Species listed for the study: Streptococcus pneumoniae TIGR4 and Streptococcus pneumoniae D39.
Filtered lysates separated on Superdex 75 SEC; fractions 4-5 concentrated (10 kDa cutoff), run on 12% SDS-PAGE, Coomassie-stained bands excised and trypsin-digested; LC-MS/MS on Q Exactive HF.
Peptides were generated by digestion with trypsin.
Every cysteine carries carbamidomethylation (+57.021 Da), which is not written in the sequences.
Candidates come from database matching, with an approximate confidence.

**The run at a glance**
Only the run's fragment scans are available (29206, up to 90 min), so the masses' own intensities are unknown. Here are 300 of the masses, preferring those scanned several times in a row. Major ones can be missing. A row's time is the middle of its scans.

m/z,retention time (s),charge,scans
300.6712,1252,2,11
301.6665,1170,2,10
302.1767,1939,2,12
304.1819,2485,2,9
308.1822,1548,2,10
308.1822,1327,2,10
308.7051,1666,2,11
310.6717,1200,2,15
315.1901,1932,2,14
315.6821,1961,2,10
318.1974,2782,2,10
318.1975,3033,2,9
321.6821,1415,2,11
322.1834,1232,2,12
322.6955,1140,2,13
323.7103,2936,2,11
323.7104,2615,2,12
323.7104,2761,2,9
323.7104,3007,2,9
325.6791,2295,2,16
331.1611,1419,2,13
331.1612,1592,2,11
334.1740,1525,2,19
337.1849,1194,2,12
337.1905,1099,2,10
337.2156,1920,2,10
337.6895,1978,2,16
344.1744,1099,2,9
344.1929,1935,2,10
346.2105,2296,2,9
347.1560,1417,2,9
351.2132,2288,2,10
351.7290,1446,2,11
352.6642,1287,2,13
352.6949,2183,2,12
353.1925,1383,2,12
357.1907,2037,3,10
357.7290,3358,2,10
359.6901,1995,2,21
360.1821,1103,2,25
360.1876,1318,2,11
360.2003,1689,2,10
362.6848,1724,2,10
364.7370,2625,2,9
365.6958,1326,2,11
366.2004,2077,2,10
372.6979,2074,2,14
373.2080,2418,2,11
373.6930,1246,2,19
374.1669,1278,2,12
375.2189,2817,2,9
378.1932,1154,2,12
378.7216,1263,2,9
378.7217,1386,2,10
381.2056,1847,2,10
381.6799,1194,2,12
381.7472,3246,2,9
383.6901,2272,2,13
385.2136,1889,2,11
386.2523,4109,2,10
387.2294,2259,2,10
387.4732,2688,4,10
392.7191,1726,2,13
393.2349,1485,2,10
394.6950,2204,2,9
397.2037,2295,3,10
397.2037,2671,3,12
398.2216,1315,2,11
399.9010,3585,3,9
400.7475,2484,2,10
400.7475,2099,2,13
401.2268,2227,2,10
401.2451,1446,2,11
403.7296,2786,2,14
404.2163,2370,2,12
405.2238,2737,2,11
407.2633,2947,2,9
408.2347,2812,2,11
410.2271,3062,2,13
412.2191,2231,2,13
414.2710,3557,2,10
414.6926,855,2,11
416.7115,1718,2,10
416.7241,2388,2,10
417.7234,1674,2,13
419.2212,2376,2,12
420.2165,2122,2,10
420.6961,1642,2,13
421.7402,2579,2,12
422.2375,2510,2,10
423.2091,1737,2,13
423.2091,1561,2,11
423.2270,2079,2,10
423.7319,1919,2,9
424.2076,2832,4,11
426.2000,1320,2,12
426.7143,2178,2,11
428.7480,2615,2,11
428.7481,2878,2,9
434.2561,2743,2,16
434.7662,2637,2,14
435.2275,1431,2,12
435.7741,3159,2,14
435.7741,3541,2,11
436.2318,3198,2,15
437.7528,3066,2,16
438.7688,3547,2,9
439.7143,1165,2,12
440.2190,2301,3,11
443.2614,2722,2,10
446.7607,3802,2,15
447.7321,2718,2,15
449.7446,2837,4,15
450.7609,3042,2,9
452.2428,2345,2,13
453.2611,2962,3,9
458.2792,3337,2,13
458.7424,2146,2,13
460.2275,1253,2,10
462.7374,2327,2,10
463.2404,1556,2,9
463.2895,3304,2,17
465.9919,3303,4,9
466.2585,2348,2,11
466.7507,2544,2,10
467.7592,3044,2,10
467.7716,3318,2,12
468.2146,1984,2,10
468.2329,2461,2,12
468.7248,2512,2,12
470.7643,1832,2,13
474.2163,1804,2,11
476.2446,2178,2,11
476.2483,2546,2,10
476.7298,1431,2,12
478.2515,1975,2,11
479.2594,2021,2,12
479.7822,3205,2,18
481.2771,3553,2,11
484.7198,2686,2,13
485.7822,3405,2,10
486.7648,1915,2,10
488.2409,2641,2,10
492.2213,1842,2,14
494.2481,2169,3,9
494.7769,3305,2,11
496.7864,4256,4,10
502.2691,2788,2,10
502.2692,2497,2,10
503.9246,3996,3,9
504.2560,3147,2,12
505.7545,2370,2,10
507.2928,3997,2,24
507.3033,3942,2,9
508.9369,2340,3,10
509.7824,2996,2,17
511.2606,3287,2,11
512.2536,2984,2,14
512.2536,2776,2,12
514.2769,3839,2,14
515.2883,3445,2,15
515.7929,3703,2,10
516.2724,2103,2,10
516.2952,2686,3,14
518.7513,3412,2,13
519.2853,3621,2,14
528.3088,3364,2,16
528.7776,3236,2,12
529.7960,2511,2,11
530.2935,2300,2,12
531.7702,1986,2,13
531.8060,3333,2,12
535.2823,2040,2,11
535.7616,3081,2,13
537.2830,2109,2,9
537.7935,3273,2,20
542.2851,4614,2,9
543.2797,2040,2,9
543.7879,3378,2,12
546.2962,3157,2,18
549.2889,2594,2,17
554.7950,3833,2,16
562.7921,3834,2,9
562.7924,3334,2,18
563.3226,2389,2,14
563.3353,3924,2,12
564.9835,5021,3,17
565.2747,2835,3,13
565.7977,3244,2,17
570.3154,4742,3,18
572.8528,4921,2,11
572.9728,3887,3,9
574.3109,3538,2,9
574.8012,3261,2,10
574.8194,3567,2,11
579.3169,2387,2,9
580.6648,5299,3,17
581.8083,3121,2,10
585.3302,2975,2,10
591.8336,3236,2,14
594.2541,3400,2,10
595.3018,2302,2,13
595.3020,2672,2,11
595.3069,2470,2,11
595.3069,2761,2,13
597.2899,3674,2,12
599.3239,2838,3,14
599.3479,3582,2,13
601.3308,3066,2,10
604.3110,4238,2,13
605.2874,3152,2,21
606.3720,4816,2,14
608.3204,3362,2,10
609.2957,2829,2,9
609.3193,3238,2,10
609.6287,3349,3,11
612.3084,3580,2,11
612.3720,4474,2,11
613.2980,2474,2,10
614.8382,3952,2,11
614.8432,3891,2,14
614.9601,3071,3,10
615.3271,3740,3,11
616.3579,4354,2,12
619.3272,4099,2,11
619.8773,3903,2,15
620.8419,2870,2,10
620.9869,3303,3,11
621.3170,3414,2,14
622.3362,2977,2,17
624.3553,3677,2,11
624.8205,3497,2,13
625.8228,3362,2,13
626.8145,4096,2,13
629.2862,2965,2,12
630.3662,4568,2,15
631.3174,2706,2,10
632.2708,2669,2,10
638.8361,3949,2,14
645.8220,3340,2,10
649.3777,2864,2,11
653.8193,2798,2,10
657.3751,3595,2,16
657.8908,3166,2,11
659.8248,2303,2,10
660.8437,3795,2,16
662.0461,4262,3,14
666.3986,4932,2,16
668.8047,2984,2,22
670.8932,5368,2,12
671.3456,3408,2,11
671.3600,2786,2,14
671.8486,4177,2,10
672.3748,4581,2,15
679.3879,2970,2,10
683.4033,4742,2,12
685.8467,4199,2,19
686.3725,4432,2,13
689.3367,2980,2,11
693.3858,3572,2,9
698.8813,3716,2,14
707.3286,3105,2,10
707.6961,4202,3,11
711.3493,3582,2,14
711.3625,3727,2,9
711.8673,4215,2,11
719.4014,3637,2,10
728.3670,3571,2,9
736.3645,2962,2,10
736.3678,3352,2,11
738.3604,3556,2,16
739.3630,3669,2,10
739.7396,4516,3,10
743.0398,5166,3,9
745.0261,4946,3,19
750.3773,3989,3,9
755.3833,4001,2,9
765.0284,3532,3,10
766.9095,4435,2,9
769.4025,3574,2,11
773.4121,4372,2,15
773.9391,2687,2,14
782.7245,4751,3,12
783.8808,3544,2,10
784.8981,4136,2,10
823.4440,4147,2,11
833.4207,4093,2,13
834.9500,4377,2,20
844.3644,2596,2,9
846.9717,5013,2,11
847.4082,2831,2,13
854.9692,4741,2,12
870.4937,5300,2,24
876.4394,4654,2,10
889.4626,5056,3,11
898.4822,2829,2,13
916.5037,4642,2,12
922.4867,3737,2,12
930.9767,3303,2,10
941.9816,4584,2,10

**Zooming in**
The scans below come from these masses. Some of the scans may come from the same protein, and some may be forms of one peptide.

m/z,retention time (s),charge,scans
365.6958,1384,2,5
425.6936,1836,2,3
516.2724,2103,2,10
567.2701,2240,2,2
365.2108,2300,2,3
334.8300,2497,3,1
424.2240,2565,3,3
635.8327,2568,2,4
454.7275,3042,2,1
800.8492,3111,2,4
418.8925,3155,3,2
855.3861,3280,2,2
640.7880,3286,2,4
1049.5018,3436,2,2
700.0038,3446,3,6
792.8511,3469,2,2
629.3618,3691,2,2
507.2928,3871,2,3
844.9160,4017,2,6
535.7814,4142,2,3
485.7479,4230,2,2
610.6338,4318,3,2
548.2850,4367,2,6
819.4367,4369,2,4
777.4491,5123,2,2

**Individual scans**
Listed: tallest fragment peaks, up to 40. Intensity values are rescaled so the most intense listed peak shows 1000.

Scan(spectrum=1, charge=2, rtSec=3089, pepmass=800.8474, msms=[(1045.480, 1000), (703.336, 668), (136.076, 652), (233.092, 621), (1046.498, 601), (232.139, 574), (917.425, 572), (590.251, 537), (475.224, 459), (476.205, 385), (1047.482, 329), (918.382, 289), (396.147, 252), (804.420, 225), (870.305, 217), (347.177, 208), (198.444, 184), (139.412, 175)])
Best hit: YSASM[Oxidation]GADVLDENGR (very likely)
Fragment annotation: 136.076 -> Y immonium; 232.139 -> y2; 233.092 -> b2-H2O; 475.224 -> y4; 590.251 -> y5; 703.336 -> y6; 917.425 -> y8; 1045.480 -> y10

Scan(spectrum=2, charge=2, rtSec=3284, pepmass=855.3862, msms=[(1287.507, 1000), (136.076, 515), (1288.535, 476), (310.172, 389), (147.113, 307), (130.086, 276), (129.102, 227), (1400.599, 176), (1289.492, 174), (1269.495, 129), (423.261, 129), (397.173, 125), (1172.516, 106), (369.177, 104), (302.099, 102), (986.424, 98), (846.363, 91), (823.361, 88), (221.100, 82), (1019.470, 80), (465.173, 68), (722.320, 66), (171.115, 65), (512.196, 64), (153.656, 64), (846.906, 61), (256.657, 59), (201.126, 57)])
Best hit: ESGRYETYGEDLYK (very likely)
Fragment annotation: 129.102 -> y1-H2O; 130.086 -> y1-NH3; 136.076 -> Y immonium; 147.113 -> y1; 302.099 -> int GED; 423.261 -> y3; 823.361 -> b7; 986.424 -> b8; 1269.495 -> b11-H2O; 1287.507 -> b11; 1400.599 -> b12

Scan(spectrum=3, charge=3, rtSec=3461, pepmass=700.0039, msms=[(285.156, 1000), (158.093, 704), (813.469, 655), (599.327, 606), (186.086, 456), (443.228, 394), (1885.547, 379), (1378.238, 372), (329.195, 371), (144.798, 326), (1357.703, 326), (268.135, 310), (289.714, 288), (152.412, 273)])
Best hit: NAVVGANEDDYHLTGVNPGR (very likely)
Fragment annotation: 158.093 -> a2; 186.086 -> b2; 285.156 -> b3; 329.195 -> y3; 443.228 -> y4; 599.327 -> y6; 813.469 -> y8

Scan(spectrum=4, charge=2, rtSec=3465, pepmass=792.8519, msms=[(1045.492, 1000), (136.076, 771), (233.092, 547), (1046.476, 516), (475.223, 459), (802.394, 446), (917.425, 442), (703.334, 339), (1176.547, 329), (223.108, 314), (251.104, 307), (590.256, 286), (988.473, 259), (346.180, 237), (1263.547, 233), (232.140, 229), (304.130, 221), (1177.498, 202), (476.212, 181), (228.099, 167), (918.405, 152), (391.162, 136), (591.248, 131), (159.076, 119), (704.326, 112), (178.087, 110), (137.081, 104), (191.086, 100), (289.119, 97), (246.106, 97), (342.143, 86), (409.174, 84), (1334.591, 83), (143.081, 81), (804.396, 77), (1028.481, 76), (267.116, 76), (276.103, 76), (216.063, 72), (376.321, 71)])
Compared with scan 1, this peptide measures about 15.99 Da lighter. The peaks in common include scan 1's y2, y4, y5, y6, y8 and y10.
Best hit: YSASMGADVLDENGR (near certain)
Fragment annotation: 136.076 -> Y immonium; 159.076 -> int SA; 223.108 -> a2; 228.099 -> int SAS-H2O; 232.140 -> y2; 233.092 -> b2-H2O; 246.106 -> int SAS; 251.104 -> b2; 276.103 -> int SMG; 304.130 -> b3-H2O; 346.180 -> y3; 391.162 -> b4-H2O; 409.174 -> b4; 475.223 -> y4; 590.256 -> y5; 703.334 -> y6; 802.394 -> y7; 917.425 -> y8; 988.473 -> y9; 1028.481 -> y10-NH3; 1045.492 -> y10; 1176.547 -> y11; 1263.547 -> y12; 1334.591 -> y13

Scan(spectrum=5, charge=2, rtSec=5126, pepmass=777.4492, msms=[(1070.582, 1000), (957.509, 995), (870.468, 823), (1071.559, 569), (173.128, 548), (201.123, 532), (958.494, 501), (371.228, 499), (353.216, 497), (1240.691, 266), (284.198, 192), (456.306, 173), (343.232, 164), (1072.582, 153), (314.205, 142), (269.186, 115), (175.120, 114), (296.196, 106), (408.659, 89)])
Best hit: SLLGIISPIAGEVER (near certain)
Fragment annotation: 173.128 -> a2; 175.120 -> y1; 201.123 -> b2; 284.198 -> int LLG; 296.196 -> b3-H2O; 314.205 -> b3; 343.232 -> a4; 353.216 -> b4-H2O; 371.228 -> b4; 870.468 -> y8; 957.509 -> y9; 1070.582 -> y10; 1240.691 -> y12

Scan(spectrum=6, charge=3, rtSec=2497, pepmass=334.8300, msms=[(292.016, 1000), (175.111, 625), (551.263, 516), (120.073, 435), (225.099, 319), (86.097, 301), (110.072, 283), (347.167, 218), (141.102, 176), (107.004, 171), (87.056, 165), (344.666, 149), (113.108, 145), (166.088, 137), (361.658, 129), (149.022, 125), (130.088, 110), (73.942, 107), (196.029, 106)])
Best hit: NLSHGFGDR (very likely)
Fragment annotation: 86.097 -> L/I immonium; 87.056 -> a1; 110.072 -> H immonium; 344.666 -> y6++; 347.167 -> y3; 551.263 -> y5

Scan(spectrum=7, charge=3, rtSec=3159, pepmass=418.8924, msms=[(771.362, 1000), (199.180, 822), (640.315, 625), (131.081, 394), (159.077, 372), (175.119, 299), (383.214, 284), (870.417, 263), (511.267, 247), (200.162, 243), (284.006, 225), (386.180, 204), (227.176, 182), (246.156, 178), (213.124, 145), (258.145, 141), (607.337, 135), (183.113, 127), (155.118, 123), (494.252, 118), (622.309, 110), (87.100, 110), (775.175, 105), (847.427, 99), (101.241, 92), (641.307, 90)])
Best hit: LLSAVMEQHAR (near certain)
Fragment annotation: 131.081 -> int SA-CO; 159.077 -> int SA; 175.119 -> y1; 199.180 -> a2; 227.176 -> b2; 246.156 -> y2; 258.145 -> int SAV; 383.214 -> y3; 386.180 -> y6++; 494.252 -> y4-NH3; 511.267 -> y4; 622.309 -> y5-H2O; 640.315 -> y5; 771.362 -> y6; 870.417 -> y7

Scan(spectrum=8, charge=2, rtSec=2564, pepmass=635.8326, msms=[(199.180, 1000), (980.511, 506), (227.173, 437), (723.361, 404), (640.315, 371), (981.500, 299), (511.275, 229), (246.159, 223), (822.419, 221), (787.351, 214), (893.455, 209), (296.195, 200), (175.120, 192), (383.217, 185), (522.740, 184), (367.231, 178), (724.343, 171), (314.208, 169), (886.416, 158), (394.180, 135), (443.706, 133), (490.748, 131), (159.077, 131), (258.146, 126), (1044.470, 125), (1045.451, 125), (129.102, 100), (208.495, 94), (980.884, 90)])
Relative to scan 7, the neutral mass is about 16.00 Da heavier. Shared peaks include that scan's b2, y1, y2, y3, y4 and y5. Moved by the same mass, divided by the ion's charge: scan 7's y6 to 787.351, y6++ to 394.180, y7 to 886.416.
Best hit: LLSAVM[Oxidation]EQHAR (near certain)
Fragment annotation: 159.077 -> int SA; 175.120 -> y1; 199.180 -> a2; 227.173 -> b2; 246.159 -> y2; 258.146 -> int SAV; 296.195 -> b3-H2O; 314.208 -> b3; 367.231 -> b4-H2O; 383.217 -> y3; 394.180 -> y6++; 443.706 -> y7++; 490.748 -> y9-CH4SO++; 511.275 -> y4; 522.740 -> y9++; 640.315 -> y5; 787.351 -> y6; 822.419 -> y7-CH4SO; 886.416 -> y7; 893.455 -> y8-CH4SO; 1044.470 -> y9

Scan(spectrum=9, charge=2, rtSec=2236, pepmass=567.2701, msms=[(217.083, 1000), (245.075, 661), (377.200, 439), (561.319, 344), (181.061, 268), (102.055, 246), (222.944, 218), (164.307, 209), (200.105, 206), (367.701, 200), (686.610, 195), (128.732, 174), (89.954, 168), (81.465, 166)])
Best hit: DEEAQALTEK (very likely)
Fragment annotation: 102.055 -> E immonium; 200.105 -> int AQ; 217.083 -> a2; 245.075 -> b2; 377.200 -> y3; 561.319 -> y5

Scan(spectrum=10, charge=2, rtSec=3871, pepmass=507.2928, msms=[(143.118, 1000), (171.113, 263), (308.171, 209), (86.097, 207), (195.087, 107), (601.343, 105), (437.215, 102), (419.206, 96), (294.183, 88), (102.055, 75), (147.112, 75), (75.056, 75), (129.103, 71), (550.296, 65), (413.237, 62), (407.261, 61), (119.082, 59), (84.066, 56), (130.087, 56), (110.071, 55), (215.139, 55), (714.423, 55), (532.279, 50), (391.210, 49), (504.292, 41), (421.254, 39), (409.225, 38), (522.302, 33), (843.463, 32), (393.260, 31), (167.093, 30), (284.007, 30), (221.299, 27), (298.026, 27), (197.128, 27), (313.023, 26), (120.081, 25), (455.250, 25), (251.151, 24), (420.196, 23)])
Best hit: GIEIGHIFK (near certain)
Fragment annotation: 86.097 -> L/I immonium; 102.055 -> E immonium; 110.071 -> H immonium; 120.081 -> F immonium; 129.103 -> y1-H2O; 130.087 -> y1-NH3; 143.118 -> a2; 147.112 -> y1; 167.093 -> int GH-CO; 171.113 -> b2; 195.087 -> int GH; 251.151 -> int HI; 294.183 -> y2; 308.171 -> int IGH; 407.261 -> y3; 413.237 -> b4; 421.254 -> int IGHI; 437.215 -> int EIGH; 601.343 -> y5; 714.423 -> y6; 843.463 -> y7

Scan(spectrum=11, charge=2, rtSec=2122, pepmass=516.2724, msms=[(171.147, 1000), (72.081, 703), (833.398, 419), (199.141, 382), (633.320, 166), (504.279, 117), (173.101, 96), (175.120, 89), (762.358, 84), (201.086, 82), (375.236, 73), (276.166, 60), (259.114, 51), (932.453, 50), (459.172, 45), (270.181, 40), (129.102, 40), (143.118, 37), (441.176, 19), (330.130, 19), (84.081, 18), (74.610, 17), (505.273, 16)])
Best hit: VVAEEEVTR (near certain)
Fragment annotation: 72.081 -> V immonium; 171.147 -> a2; 175.120 -> y1; 199.141 -> b2; 201.086 -> int AE; 270.181 -> b3; 276.166 -> y2; 330.130 -> int AEE; 375.236 -> y3; 459.172 -> int AEEE; 504.279 -> y4; 633.320 -> y5; 762.358 -> y6; 833.398 -> y7; 932.453 -> y8

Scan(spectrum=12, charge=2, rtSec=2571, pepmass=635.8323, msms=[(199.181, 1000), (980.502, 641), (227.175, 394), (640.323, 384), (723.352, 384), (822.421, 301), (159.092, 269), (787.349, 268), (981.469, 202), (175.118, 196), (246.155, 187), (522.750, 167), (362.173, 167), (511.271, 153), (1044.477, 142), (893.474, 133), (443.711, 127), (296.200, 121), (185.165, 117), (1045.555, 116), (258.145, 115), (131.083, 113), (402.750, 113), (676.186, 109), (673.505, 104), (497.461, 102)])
Same precursor as scan 8 and at about the same time. Recurring here: that scan's y1, y2, y4, y5, y6, y7++, y9 and y9++.
Best hit: LLSAVM[Oxidation]EQHAR (near certain)
Fragment annotation: 175.118 -> y1; 199.181 -> a2; 227.175 -> b2; 246.155 -> y2; 258.145 -> int SAV; 296.200 -> b3-H2O; 443.711 -> y7++; 511.271 -> y4; 522.750 -> y9++; 640.323 -> y5; 723.352 -> y6-CH4SO; 787.349 -> y6; 822.421 -> y7-CH4SO; 1044.477 -> y9

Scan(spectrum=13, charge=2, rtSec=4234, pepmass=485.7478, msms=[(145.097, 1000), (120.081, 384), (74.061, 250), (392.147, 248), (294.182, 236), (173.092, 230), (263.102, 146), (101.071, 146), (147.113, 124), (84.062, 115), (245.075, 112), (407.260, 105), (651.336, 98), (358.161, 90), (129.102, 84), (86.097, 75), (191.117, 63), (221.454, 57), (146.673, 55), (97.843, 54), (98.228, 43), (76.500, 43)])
Best hit: TAFDELFK (near certain)
Fragment annotation: 74.061 -> a1; 86.097 -> L/I immonium; 120.081 -> F immonium; 129.102 -> y1-H2O; 145.097 -> a2; 147.113 -> y1; 173.092 -> b2; 245.075 -> int DE; 263.102 -> int FD; 294.182 -> y2; 358.161 -> int DEL; 392.147 -> int FDE; 651.336 -> y5

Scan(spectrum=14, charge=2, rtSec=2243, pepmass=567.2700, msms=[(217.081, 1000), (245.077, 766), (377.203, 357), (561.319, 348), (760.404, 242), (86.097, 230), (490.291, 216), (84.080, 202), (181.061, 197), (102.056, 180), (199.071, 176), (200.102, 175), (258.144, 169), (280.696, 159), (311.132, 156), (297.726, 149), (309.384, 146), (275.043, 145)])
The same precursor as scan 9 and at about the same time. The peaks in common include that scan's b2, y3 and y5.
Best hit: DEEAQALTEK (very likely)
Fragment annotation: 84.080 -> K-NH3 immonium; 86.097 -> L/I immonium; 102.056 -> E immonium; 200.102 -> int AQ; 217.081 -> a2; 245.077 -> b2; 258.144 -> y2-H2O; 377.203 -> y3; 490.291 -> y4; 561.319 -> y5

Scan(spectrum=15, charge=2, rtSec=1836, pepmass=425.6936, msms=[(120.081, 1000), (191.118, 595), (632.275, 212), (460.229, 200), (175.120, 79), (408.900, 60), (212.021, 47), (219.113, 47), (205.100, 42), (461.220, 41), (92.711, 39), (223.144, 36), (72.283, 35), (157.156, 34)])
Best hit: AFGDNGNR (very likely)
Fragment annotation: 120.081 -> F immonium; 175.120 -> y1; 191.118 -> a2; 219.113 -> b2; 460.229 -> y4; 632.275 -> y6

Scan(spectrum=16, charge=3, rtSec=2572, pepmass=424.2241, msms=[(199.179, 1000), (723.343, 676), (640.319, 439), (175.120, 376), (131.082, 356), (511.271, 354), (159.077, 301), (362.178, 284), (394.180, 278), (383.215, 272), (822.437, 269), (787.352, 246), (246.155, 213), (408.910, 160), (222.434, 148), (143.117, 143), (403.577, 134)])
The same neutral mass as scan 8, in a different charge state and at about the same time. The peaks in common include that scan's y1, y2, y3, y4, y5, y6 and y6++.
Best hit: LLSAVM[Oxidation]EQHAR (near certain)
Fragment annotation: 131.082 -> int SA-CO; 159.077 -> int SA; 175.120 -> y1; 199.179 -> a2; 246.155 -> y2; 362.178 -> y6-CH4SO++; 383.215 -> y3; 394.180 -> y6++; 511.271 -> y4; 640.319 -> y5; 787.352 -> y6

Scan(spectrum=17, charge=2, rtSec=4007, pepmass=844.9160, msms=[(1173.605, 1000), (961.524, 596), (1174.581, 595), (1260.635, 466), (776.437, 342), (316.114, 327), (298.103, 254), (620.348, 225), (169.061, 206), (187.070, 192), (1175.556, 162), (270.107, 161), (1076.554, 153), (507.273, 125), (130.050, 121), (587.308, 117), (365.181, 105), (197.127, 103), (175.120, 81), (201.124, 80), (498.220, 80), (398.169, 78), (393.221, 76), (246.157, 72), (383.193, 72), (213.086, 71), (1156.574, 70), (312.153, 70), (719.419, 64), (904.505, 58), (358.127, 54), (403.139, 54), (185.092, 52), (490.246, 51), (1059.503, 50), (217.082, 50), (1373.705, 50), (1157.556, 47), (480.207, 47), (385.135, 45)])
Best hit: EGEISPDGQGVLNFAR (near certain)
Fragment annotation: 169.061 -> b2-H2O; 175.120 -> y1; 185.092 -> int SP; 187.070 -> b2; 201.124 -> int IS; 213.086 -> int PD; 246.157 -> y2; 270.107 -> int PDG; 298.103 -> b3-H2O; 316.114 -> b3; 393.221 -> y3; 398.169 -> int PDGQ; 490.246 -> y4-NH3; 498.220 -> b5-H2O; 507.273 -> y4; 587.308 -> y11++; 620.348 -> y5; 719.419 -> y6; 776.437 -> y7; 904.505 -> y8; 961.524 -> y9; 1059.503 -> y10-NH3; 1076.554 -> y10; 1156.574 -> y11-NH3; 1173.605 -> y11; 1260.635 -> y12; 1373.705 -> y13

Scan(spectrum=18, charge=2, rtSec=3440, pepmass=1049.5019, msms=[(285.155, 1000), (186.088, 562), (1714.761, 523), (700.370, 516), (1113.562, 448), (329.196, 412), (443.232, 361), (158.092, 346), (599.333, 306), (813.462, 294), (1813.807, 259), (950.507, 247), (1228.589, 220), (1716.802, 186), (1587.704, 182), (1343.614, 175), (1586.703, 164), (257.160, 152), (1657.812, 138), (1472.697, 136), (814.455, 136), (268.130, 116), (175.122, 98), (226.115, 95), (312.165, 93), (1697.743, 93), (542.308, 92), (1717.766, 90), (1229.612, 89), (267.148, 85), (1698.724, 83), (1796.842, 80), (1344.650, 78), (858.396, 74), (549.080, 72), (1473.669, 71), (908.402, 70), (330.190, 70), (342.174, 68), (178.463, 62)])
The same neutral mass as scan 3, in a different charge state and at about the same time. Shared peaks include scan 3's b2, b3, y3, y4, y6 and y8.
Best hit: NAVVGANEDDYHLTGVNPGR (near certain)
Fragment annotation: 158.092 -> a2; 175.122 -> y1; 186.088 -> b2; 257.160 -> a3; 267.148 -> b3-H2O; 268.130 -> b3-NH3; 285.155 -> b3; 312.165 -> y3-NH3; 329.196 -> y3; 342.174 -> int VGAN; 443.232 -> y4; 542.308 -> y5; 599.333 -> y6; 700.370 -> y7; 813.462 -> y8; 950.507 -> y9; 1113.562 -> y10; 1228.589 -> y11; 1343.614 -> y12; 1472.697 -> y13; 1586.703 -> y14; 1587.704 -> y14 13C; 1697.743 -> y16-NH3; 1714.761 -> y16; 1796.842 -> y17-NH3

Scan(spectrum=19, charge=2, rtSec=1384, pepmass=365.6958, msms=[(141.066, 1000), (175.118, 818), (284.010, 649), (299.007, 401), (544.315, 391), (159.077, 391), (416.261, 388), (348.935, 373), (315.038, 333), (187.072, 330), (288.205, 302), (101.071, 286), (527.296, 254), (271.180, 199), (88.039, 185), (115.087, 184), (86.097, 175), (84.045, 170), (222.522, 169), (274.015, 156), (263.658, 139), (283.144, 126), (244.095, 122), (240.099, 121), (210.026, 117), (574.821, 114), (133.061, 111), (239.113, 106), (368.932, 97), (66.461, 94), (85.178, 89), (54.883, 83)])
Best hit: unassigned

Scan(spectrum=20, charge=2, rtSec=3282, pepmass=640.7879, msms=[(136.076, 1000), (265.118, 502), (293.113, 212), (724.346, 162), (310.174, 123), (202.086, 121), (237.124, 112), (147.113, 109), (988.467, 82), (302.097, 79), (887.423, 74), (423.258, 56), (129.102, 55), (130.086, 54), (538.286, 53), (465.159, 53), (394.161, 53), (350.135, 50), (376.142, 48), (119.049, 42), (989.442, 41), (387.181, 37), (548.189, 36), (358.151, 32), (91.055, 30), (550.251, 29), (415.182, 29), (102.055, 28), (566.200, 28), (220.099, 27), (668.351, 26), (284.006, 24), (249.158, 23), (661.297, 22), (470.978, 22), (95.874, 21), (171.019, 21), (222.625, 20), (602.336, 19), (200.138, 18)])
Compared with scan 2, this peptide measures about 429.20 Da lighter. Recurring here: that scan's y1 and y3. Shifted by that mass: scan 2's b7 to 394.161 (b3 here).
Best hit: YETYGEDLYK (near certain)
Fragment annotation: 102.055 -> E immonium; 129.102 -> y1-H2O; 130.086 -> y1-NH3; 136.076 -> Y immonium; 147.113 -> y1; 265.118 -> a2; 293.113 -> b2; 302.097 -> int GED; 310.174 -> y2; 350.135 -> int YGE; 394.161 -> b3; 415.182 -> int GEDL; 423.258 -> y3; 465.159 -> int YGED; 538.286 -> y4; 550.251 -> y9-H2O++; 724.346 -> y6; 887.423 -> y7; 988.467 -> y8

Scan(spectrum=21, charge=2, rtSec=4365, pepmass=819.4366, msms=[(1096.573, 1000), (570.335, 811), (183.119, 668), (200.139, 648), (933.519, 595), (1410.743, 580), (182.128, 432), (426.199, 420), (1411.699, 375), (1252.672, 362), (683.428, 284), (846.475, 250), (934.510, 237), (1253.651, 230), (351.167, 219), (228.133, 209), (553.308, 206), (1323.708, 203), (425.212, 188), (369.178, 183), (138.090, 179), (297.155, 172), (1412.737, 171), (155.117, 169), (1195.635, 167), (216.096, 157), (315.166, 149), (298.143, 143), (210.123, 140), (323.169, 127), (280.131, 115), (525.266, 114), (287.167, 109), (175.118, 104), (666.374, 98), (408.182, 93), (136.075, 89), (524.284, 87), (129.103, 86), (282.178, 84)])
Best hit: QVSAGVYSYLPLANR (near certain)
Fragment annotation: 136.075 -> Y immonium; 175.118 -> y1; 200.139 -> a2; 210.123 -> b2-H2O; 216.096 -> int SAG; 228.133 -> b2; 287.167 -> a3; 297.155 -> b3-H2O; 298.143 -> b3-NH3; 315.166 -> b3; 369.178 -> b4-NH3; 425.212 -> b5-H2O; 426.199 -> b5-NH3; 524.284 -> b6-H2O; 525.266 -> b6-NH3; 553.308 -> y5-NH3; 570.335 -> y5; 683.428 -> y6; 846.475 -> y7; 933.519 -> y8; 1096.573 -> y9; 1195.635 -> y10; 1252.672 -> y11; 1323.708 -> y12; 1410.743 -> y13

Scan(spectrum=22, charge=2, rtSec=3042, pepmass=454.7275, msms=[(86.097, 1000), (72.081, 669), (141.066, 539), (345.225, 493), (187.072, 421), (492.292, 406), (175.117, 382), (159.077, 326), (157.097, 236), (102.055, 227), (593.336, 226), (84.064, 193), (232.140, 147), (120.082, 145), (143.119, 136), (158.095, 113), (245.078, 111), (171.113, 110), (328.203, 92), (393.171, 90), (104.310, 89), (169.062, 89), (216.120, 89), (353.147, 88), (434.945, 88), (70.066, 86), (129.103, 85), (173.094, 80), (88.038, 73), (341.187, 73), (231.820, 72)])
Best hit: ADETFGIR (near certain)
Fragment annotation: 86.097 -> L/I immonium; 88.038 -> D immonium; 102.055 -> E immonium; 120.082 -> F immonium; 143.119 -> int GI-CO; 158.095 -> y1-NH3; 159.077 -> a2; 169.062 -> b2-H2O; 171.113 -> int GI; 175.117 -> y1; 187.072 -> b2; 245.078 -> int DE; 328.203 -> y3-NH3; 345.225 -> y3; 492.292 -> y4; 593.336 -> y5

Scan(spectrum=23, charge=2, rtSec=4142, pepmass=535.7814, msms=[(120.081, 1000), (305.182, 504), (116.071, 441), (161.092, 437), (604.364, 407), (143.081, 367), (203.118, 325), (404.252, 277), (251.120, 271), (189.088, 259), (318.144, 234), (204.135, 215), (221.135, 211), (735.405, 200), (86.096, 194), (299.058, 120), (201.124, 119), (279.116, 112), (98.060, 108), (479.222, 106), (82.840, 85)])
Best hit: STFMSIVTGK (near certain)
Fragment annotation: 86.096 -> L/I immonium; 120.081 -> F immonium; 161.092 -> a2; 189.088 -> b2; 201.124 -> int SI; 204.135 -> y2; 251.120 -> int FM-CO; 279.116 -> int FM; 305.182 -> y3; 318.144 -> b3-H2O; 404.252 -> y4; 604.364 -> y6; 735.405 -> y7

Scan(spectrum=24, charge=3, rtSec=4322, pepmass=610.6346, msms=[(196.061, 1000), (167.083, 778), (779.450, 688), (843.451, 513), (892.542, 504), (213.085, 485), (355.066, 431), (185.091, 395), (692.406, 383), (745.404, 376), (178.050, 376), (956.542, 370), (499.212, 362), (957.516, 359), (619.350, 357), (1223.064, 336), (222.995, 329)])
Best hit: EM[Oxidation]PSDAQVISHALM[Oxidation]LR (toss-up)
Fragment annotation: 213.085 -> b2-CH4SO; 619.350 -> y5; 779.450 -> y7-CH4SO; 843.451 -> y7; 892.542 -> y8-CH4SO; 956.542 -> y8

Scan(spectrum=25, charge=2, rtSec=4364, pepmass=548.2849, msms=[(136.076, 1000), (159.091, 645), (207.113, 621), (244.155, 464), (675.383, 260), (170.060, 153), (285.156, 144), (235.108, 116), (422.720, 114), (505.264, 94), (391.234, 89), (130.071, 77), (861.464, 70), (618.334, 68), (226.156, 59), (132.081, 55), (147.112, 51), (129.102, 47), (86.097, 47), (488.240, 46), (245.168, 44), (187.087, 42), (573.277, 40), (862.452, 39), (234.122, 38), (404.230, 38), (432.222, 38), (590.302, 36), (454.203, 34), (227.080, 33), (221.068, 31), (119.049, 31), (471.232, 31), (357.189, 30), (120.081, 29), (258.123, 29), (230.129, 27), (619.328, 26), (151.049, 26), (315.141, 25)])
Best hit: YAWGINFPK (near certain)
Fragment annotation: 86.097 -> L/I immonium; 120.081 -> F immonium; 129.102 -> y1-H2O; 136.076 -> Y immonium; 147.112 -> y1; 159.091 -> W immonium; 207.113 -> a2; 226.156 -> y2-H2O; 230.129 -> int AW-CO; 235.108 -> b2; 258.123 -> int AW; 285.156 -> int GIN; 357.189 -> int WGI; 391.234 -> y3; 422.720 -> y7-NH3++; 432.222 -> int GINF; 471.232 -> int WGIN; 573.277 -> b5-H2O; 675.383 -> y6; 861.464 -> y7

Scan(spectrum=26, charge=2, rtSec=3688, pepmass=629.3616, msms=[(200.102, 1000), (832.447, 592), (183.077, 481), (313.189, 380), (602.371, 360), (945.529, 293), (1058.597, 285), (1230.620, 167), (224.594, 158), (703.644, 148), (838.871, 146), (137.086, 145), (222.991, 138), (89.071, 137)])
Best hit: AQLLTEGIVASR (very likely)
Fragment annotation: 183.077 -> b2-NH3; 200.102 -> b2; 313.189 -> b3; 602.371 -> y6; 832.447 -> y8; 945.529 -> y9

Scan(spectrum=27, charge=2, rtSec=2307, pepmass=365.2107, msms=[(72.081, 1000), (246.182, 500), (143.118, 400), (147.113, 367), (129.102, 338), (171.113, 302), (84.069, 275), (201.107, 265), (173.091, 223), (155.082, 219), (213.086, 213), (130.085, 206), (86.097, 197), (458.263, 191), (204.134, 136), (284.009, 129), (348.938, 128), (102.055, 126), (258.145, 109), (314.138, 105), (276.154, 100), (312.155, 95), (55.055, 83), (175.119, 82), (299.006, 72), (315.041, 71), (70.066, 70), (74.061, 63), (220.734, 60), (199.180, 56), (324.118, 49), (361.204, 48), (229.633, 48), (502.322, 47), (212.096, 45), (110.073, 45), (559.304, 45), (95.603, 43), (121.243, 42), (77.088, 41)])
Best hit: VATPDVK (near certain)
Fragment annotation: 70.066 -> P immonium; 72.081 -> V immonium; 74.061 -> T immonium; 129.102 -> y1-H2O; 130.085 -> y1-NH3; 143.118 -> a2; 147.113 -> y1; 155.082 -> int AT-H2O; 171.113 -> b2; 173.091 -> int AT; 213.086 -> int PD; 229.633 -> y4++; 246.182 -> y2; 312.155 -> int PDV; 361.204 -> y3; 458.263 -> y4; 559.304 -> y5

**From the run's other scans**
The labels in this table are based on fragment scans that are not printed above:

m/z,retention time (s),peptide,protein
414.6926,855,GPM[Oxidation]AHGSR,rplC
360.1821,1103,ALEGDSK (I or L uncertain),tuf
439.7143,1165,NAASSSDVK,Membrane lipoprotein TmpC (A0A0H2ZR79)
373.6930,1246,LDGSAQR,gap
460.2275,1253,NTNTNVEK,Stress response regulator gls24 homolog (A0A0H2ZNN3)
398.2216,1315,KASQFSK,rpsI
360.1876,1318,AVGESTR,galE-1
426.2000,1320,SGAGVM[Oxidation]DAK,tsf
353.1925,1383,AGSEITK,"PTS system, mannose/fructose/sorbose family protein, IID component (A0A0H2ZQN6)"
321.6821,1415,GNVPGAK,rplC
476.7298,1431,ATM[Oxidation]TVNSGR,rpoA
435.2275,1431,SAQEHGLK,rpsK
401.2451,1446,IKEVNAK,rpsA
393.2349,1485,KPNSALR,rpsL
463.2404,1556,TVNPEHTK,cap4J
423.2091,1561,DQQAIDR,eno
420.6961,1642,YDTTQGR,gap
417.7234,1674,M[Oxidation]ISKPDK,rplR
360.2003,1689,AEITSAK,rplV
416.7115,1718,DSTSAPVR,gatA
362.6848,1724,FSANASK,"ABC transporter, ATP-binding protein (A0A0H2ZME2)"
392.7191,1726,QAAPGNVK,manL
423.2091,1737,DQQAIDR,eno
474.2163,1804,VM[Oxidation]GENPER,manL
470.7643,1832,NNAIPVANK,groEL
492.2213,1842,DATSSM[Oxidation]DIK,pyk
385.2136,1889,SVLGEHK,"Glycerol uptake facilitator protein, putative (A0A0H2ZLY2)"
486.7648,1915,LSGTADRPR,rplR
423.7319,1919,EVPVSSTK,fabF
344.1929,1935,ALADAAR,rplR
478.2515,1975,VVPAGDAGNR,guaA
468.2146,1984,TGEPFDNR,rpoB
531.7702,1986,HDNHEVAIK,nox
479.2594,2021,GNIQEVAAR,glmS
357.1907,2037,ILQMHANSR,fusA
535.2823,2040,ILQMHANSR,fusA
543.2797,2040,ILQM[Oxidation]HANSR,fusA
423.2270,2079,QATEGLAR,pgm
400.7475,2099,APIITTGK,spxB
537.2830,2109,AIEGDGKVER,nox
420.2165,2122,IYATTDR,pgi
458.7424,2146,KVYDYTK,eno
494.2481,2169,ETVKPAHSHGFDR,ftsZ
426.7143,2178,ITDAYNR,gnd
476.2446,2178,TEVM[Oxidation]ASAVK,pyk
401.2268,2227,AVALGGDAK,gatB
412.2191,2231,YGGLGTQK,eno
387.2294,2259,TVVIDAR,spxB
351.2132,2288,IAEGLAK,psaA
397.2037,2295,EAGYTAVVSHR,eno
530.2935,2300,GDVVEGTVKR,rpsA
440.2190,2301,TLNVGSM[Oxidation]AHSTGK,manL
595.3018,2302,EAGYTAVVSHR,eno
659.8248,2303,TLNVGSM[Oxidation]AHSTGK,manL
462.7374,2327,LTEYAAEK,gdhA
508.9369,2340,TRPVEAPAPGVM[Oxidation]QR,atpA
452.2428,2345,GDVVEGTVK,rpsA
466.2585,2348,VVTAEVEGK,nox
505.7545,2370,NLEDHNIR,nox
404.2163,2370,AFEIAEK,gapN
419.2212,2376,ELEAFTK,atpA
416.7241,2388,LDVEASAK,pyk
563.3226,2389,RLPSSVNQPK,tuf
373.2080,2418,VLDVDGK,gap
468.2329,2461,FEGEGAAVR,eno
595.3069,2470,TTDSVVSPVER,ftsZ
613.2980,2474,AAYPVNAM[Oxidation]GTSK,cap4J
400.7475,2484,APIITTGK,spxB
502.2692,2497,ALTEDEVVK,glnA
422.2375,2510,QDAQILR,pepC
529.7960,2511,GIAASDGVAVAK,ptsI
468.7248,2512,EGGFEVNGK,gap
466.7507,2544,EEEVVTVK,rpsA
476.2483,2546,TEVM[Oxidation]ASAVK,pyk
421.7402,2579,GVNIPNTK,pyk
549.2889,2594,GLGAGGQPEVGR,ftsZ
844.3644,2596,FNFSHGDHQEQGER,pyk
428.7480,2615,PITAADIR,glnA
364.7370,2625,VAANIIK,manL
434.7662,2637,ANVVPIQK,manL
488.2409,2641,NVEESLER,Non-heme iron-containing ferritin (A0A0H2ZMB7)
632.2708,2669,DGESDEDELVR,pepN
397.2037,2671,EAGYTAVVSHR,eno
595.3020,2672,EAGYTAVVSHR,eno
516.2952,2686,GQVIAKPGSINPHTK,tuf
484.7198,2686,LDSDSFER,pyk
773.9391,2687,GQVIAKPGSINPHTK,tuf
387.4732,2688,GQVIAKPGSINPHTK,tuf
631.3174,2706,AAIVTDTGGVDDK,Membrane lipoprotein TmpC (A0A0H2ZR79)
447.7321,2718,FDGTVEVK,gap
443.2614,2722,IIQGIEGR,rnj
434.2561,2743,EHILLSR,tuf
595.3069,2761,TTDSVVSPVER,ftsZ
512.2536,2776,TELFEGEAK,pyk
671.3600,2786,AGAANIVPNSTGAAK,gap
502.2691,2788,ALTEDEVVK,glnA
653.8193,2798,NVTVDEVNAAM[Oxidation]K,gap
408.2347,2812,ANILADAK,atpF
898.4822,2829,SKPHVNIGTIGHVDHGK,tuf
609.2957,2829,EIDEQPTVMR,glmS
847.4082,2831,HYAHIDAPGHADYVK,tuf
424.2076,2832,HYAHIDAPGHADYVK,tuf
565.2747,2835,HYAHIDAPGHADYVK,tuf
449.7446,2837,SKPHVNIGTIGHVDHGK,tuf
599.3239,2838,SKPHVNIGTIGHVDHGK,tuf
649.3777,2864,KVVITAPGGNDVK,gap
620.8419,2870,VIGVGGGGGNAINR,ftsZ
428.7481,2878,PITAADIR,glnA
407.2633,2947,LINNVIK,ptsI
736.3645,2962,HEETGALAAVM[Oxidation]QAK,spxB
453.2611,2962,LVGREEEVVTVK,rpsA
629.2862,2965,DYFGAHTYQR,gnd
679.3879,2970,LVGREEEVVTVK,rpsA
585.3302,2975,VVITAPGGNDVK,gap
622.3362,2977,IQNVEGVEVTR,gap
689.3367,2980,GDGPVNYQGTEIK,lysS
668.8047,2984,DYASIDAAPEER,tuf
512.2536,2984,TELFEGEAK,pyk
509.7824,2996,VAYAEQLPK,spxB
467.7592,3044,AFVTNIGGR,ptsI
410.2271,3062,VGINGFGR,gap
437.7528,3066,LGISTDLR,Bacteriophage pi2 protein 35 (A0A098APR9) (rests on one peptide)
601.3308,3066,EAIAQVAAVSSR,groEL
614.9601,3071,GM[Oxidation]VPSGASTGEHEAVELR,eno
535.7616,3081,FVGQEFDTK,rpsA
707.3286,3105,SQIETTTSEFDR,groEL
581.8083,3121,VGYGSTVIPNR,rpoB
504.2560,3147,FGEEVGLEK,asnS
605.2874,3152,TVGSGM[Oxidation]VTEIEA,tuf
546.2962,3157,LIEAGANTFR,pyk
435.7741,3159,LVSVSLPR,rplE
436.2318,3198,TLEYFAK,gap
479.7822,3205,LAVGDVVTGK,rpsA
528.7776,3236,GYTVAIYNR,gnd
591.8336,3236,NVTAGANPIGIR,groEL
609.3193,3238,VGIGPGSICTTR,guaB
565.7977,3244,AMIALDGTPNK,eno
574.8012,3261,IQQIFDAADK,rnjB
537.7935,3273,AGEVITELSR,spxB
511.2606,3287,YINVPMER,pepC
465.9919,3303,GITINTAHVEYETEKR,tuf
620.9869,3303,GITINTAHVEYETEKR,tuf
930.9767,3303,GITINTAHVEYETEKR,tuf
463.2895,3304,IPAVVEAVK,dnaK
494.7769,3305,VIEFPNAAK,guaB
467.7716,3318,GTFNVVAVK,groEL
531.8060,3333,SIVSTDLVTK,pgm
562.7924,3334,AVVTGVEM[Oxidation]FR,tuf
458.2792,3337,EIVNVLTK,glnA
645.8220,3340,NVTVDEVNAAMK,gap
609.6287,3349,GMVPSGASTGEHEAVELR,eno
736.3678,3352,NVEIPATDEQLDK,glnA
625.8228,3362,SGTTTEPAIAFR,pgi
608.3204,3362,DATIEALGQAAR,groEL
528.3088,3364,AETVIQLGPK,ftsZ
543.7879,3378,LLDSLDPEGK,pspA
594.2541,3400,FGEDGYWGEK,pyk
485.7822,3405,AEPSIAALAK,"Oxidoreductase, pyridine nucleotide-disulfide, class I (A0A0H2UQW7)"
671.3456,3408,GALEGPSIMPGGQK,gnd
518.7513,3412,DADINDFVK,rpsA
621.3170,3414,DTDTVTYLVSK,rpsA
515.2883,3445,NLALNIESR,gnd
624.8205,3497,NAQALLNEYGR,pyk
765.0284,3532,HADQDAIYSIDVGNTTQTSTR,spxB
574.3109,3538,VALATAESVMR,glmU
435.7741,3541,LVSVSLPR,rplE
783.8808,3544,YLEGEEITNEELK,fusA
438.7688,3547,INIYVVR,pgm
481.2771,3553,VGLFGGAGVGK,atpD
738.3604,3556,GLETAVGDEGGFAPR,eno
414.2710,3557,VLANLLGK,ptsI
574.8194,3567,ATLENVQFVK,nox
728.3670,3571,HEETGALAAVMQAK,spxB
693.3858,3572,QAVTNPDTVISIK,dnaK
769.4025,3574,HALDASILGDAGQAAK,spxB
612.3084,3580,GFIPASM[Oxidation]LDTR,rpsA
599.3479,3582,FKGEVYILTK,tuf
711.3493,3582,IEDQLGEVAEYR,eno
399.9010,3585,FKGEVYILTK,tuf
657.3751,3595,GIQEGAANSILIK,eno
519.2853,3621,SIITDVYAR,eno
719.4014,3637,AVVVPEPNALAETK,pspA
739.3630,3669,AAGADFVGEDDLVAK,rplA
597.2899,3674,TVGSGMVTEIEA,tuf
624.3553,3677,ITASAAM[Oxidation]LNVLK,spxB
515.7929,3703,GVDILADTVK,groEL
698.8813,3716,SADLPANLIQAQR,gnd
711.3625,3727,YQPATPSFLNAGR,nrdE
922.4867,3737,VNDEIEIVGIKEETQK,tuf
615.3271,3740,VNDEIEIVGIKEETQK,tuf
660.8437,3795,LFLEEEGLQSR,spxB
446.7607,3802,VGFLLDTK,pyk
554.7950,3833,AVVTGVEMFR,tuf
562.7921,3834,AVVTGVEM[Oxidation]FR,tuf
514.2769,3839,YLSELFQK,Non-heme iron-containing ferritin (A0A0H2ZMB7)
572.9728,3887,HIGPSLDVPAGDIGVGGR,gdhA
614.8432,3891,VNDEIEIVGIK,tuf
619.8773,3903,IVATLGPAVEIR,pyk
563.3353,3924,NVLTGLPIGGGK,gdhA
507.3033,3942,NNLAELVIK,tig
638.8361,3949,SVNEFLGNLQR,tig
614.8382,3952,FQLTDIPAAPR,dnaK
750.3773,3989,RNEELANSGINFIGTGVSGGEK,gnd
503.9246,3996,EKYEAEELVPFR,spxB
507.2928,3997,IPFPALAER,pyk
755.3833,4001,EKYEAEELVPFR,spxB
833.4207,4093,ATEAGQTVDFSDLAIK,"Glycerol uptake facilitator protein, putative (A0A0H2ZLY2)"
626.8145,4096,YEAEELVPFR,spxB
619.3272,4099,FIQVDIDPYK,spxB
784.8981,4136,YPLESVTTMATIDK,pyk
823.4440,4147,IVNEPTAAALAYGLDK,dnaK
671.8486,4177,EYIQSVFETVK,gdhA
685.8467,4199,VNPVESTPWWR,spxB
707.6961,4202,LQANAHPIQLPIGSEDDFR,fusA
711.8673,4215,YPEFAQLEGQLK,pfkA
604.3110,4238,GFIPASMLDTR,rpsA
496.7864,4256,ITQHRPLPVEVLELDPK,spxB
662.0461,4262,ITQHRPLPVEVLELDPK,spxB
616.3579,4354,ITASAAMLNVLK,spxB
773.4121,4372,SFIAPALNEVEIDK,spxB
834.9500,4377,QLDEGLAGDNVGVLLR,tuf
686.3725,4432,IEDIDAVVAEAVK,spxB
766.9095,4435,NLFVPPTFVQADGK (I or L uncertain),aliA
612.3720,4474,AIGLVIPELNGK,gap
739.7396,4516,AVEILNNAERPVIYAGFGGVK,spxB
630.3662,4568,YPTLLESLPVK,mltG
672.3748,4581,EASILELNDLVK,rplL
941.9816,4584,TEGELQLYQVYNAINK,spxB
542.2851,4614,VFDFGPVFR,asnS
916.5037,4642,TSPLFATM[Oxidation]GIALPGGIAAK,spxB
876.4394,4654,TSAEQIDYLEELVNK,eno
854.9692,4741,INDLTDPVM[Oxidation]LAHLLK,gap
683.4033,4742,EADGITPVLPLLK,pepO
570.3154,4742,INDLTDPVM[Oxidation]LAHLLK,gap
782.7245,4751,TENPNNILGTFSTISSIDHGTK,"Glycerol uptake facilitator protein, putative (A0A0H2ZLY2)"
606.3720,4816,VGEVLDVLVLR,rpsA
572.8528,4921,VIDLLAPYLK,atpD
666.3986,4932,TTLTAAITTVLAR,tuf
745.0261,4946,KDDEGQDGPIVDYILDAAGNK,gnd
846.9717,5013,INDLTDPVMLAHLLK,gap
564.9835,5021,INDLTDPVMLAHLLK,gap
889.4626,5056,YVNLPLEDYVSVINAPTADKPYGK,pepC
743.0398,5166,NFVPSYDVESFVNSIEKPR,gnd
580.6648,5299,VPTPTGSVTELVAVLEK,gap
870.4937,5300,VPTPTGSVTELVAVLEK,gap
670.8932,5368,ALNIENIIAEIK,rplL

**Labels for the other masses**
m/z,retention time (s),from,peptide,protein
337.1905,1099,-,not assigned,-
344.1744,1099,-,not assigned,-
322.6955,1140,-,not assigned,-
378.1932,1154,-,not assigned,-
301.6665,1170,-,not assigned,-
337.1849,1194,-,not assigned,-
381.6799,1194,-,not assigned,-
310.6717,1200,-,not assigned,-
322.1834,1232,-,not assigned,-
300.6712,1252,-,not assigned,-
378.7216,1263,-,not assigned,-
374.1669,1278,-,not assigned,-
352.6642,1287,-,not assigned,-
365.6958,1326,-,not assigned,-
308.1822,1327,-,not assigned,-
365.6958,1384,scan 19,not assigned,-
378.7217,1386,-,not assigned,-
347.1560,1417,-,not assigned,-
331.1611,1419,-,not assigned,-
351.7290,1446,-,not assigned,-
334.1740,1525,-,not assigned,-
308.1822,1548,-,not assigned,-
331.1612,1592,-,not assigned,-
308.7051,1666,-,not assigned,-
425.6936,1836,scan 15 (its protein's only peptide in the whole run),AFGDNGNR,DUF4044 domain-containing protein (A0A0H2ZN58) (rests on one peptide)
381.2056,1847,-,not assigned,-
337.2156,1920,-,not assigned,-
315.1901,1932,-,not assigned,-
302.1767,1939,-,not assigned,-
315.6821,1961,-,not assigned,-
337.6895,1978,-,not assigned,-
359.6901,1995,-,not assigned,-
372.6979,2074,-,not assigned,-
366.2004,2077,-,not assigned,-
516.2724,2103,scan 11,VVAEEEVTR,proS
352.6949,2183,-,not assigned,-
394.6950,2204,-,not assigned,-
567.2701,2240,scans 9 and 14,DEEAQALTEK,proS
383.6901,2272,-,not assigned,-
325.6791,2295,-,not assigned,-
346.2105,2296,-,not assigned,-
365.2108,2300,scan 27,VATPDVK,proS
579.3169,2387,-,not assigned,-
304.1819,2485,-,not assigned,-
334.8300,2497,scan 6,NLSHGFGDR,"ABC transporter, ATP-binding protein (A0A0H2ZN36)"
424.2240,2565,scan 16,LLSAVM[Oxidation]EQHAR,proS
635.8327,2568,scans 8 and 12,LLSAVM[Oxidation]EQHAR,proS
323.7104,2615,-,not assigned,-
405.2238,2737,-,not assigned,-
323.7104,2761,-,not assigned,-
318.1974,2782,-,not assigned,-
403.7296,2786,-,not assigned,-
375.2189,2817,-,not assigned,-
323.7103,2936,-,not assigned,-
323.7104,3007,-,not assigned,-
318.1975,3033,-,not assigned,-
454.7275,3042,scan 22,ADETFGIR,tgt
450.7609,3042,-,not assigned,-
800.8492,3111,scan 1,YSASM[Oxidation]GADVLDENGR,proS
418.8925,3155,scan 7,LLSAVMEQHAR,proS
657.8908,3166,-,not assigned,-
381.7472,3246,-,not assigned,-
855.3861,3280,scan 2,ESGRYETYGEDLYK,proS
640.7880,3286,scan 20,YETYGEDLYK,proS
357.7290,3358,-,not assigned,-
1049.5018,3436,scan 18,NAVVGANEDDYHLTGVNPGR,proS
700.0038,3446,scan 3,NAVVGANEDDYHLTGVNPGR,proS
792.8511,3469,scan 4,YSASMGADVLDENGR,proS
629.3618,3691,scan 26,AQLLTEGIVASR,a variant or close relative of mutS2
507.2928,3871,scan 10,GIEIGHIFK,proS
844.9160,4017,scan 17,EGEISPDGQGVLNFAR,proS
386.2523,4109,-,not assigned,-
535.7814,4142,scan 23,STFMSIVTGK,"ABC transporter, ATP-binding protein (A0A0H2ZN36)"
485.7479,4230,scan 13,TAFDELFK,"ABC transporter, ATP-binding protein (A0A0H2ZN36)"
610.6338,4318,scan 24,EM[Oxidation]PSDAQVISHALM[Oxidation]LR (uncertain),"proS, if the peptide is right"
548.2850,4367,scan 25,YAWGINFPK,proS
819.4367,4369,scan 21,QVSAGVYSYLPLANR,proS
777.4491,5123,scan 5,SLLGIISPIAGEVER,"ABC transporter, ATP-binding protein (A0A0H2ZN36)"

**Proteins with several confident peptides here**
- Scans 1, 2, 3, 4, 7, 8, 9, 10, 11, 12, 14, 16, 17, 18, 20, 21, 25 and 27: 12 peptides of Proline--tRNA ligase (proS, Q97SR1). These scans cover residues 34-48, 82-95, 284-299, 393-412, 426-450, 455-469, 485-495, 508-516 and 532-541 of its 617 residues. Scan 24 may belong here too.
- Scans 5, 6, 13 and 23: 4 peptides of ABC transporter, ATP-binding protein (SPD_0671, A0A0H2ZN36). These scans cover residues 8-16, 43-52, 89-96 and 368-382 of its 513 residues.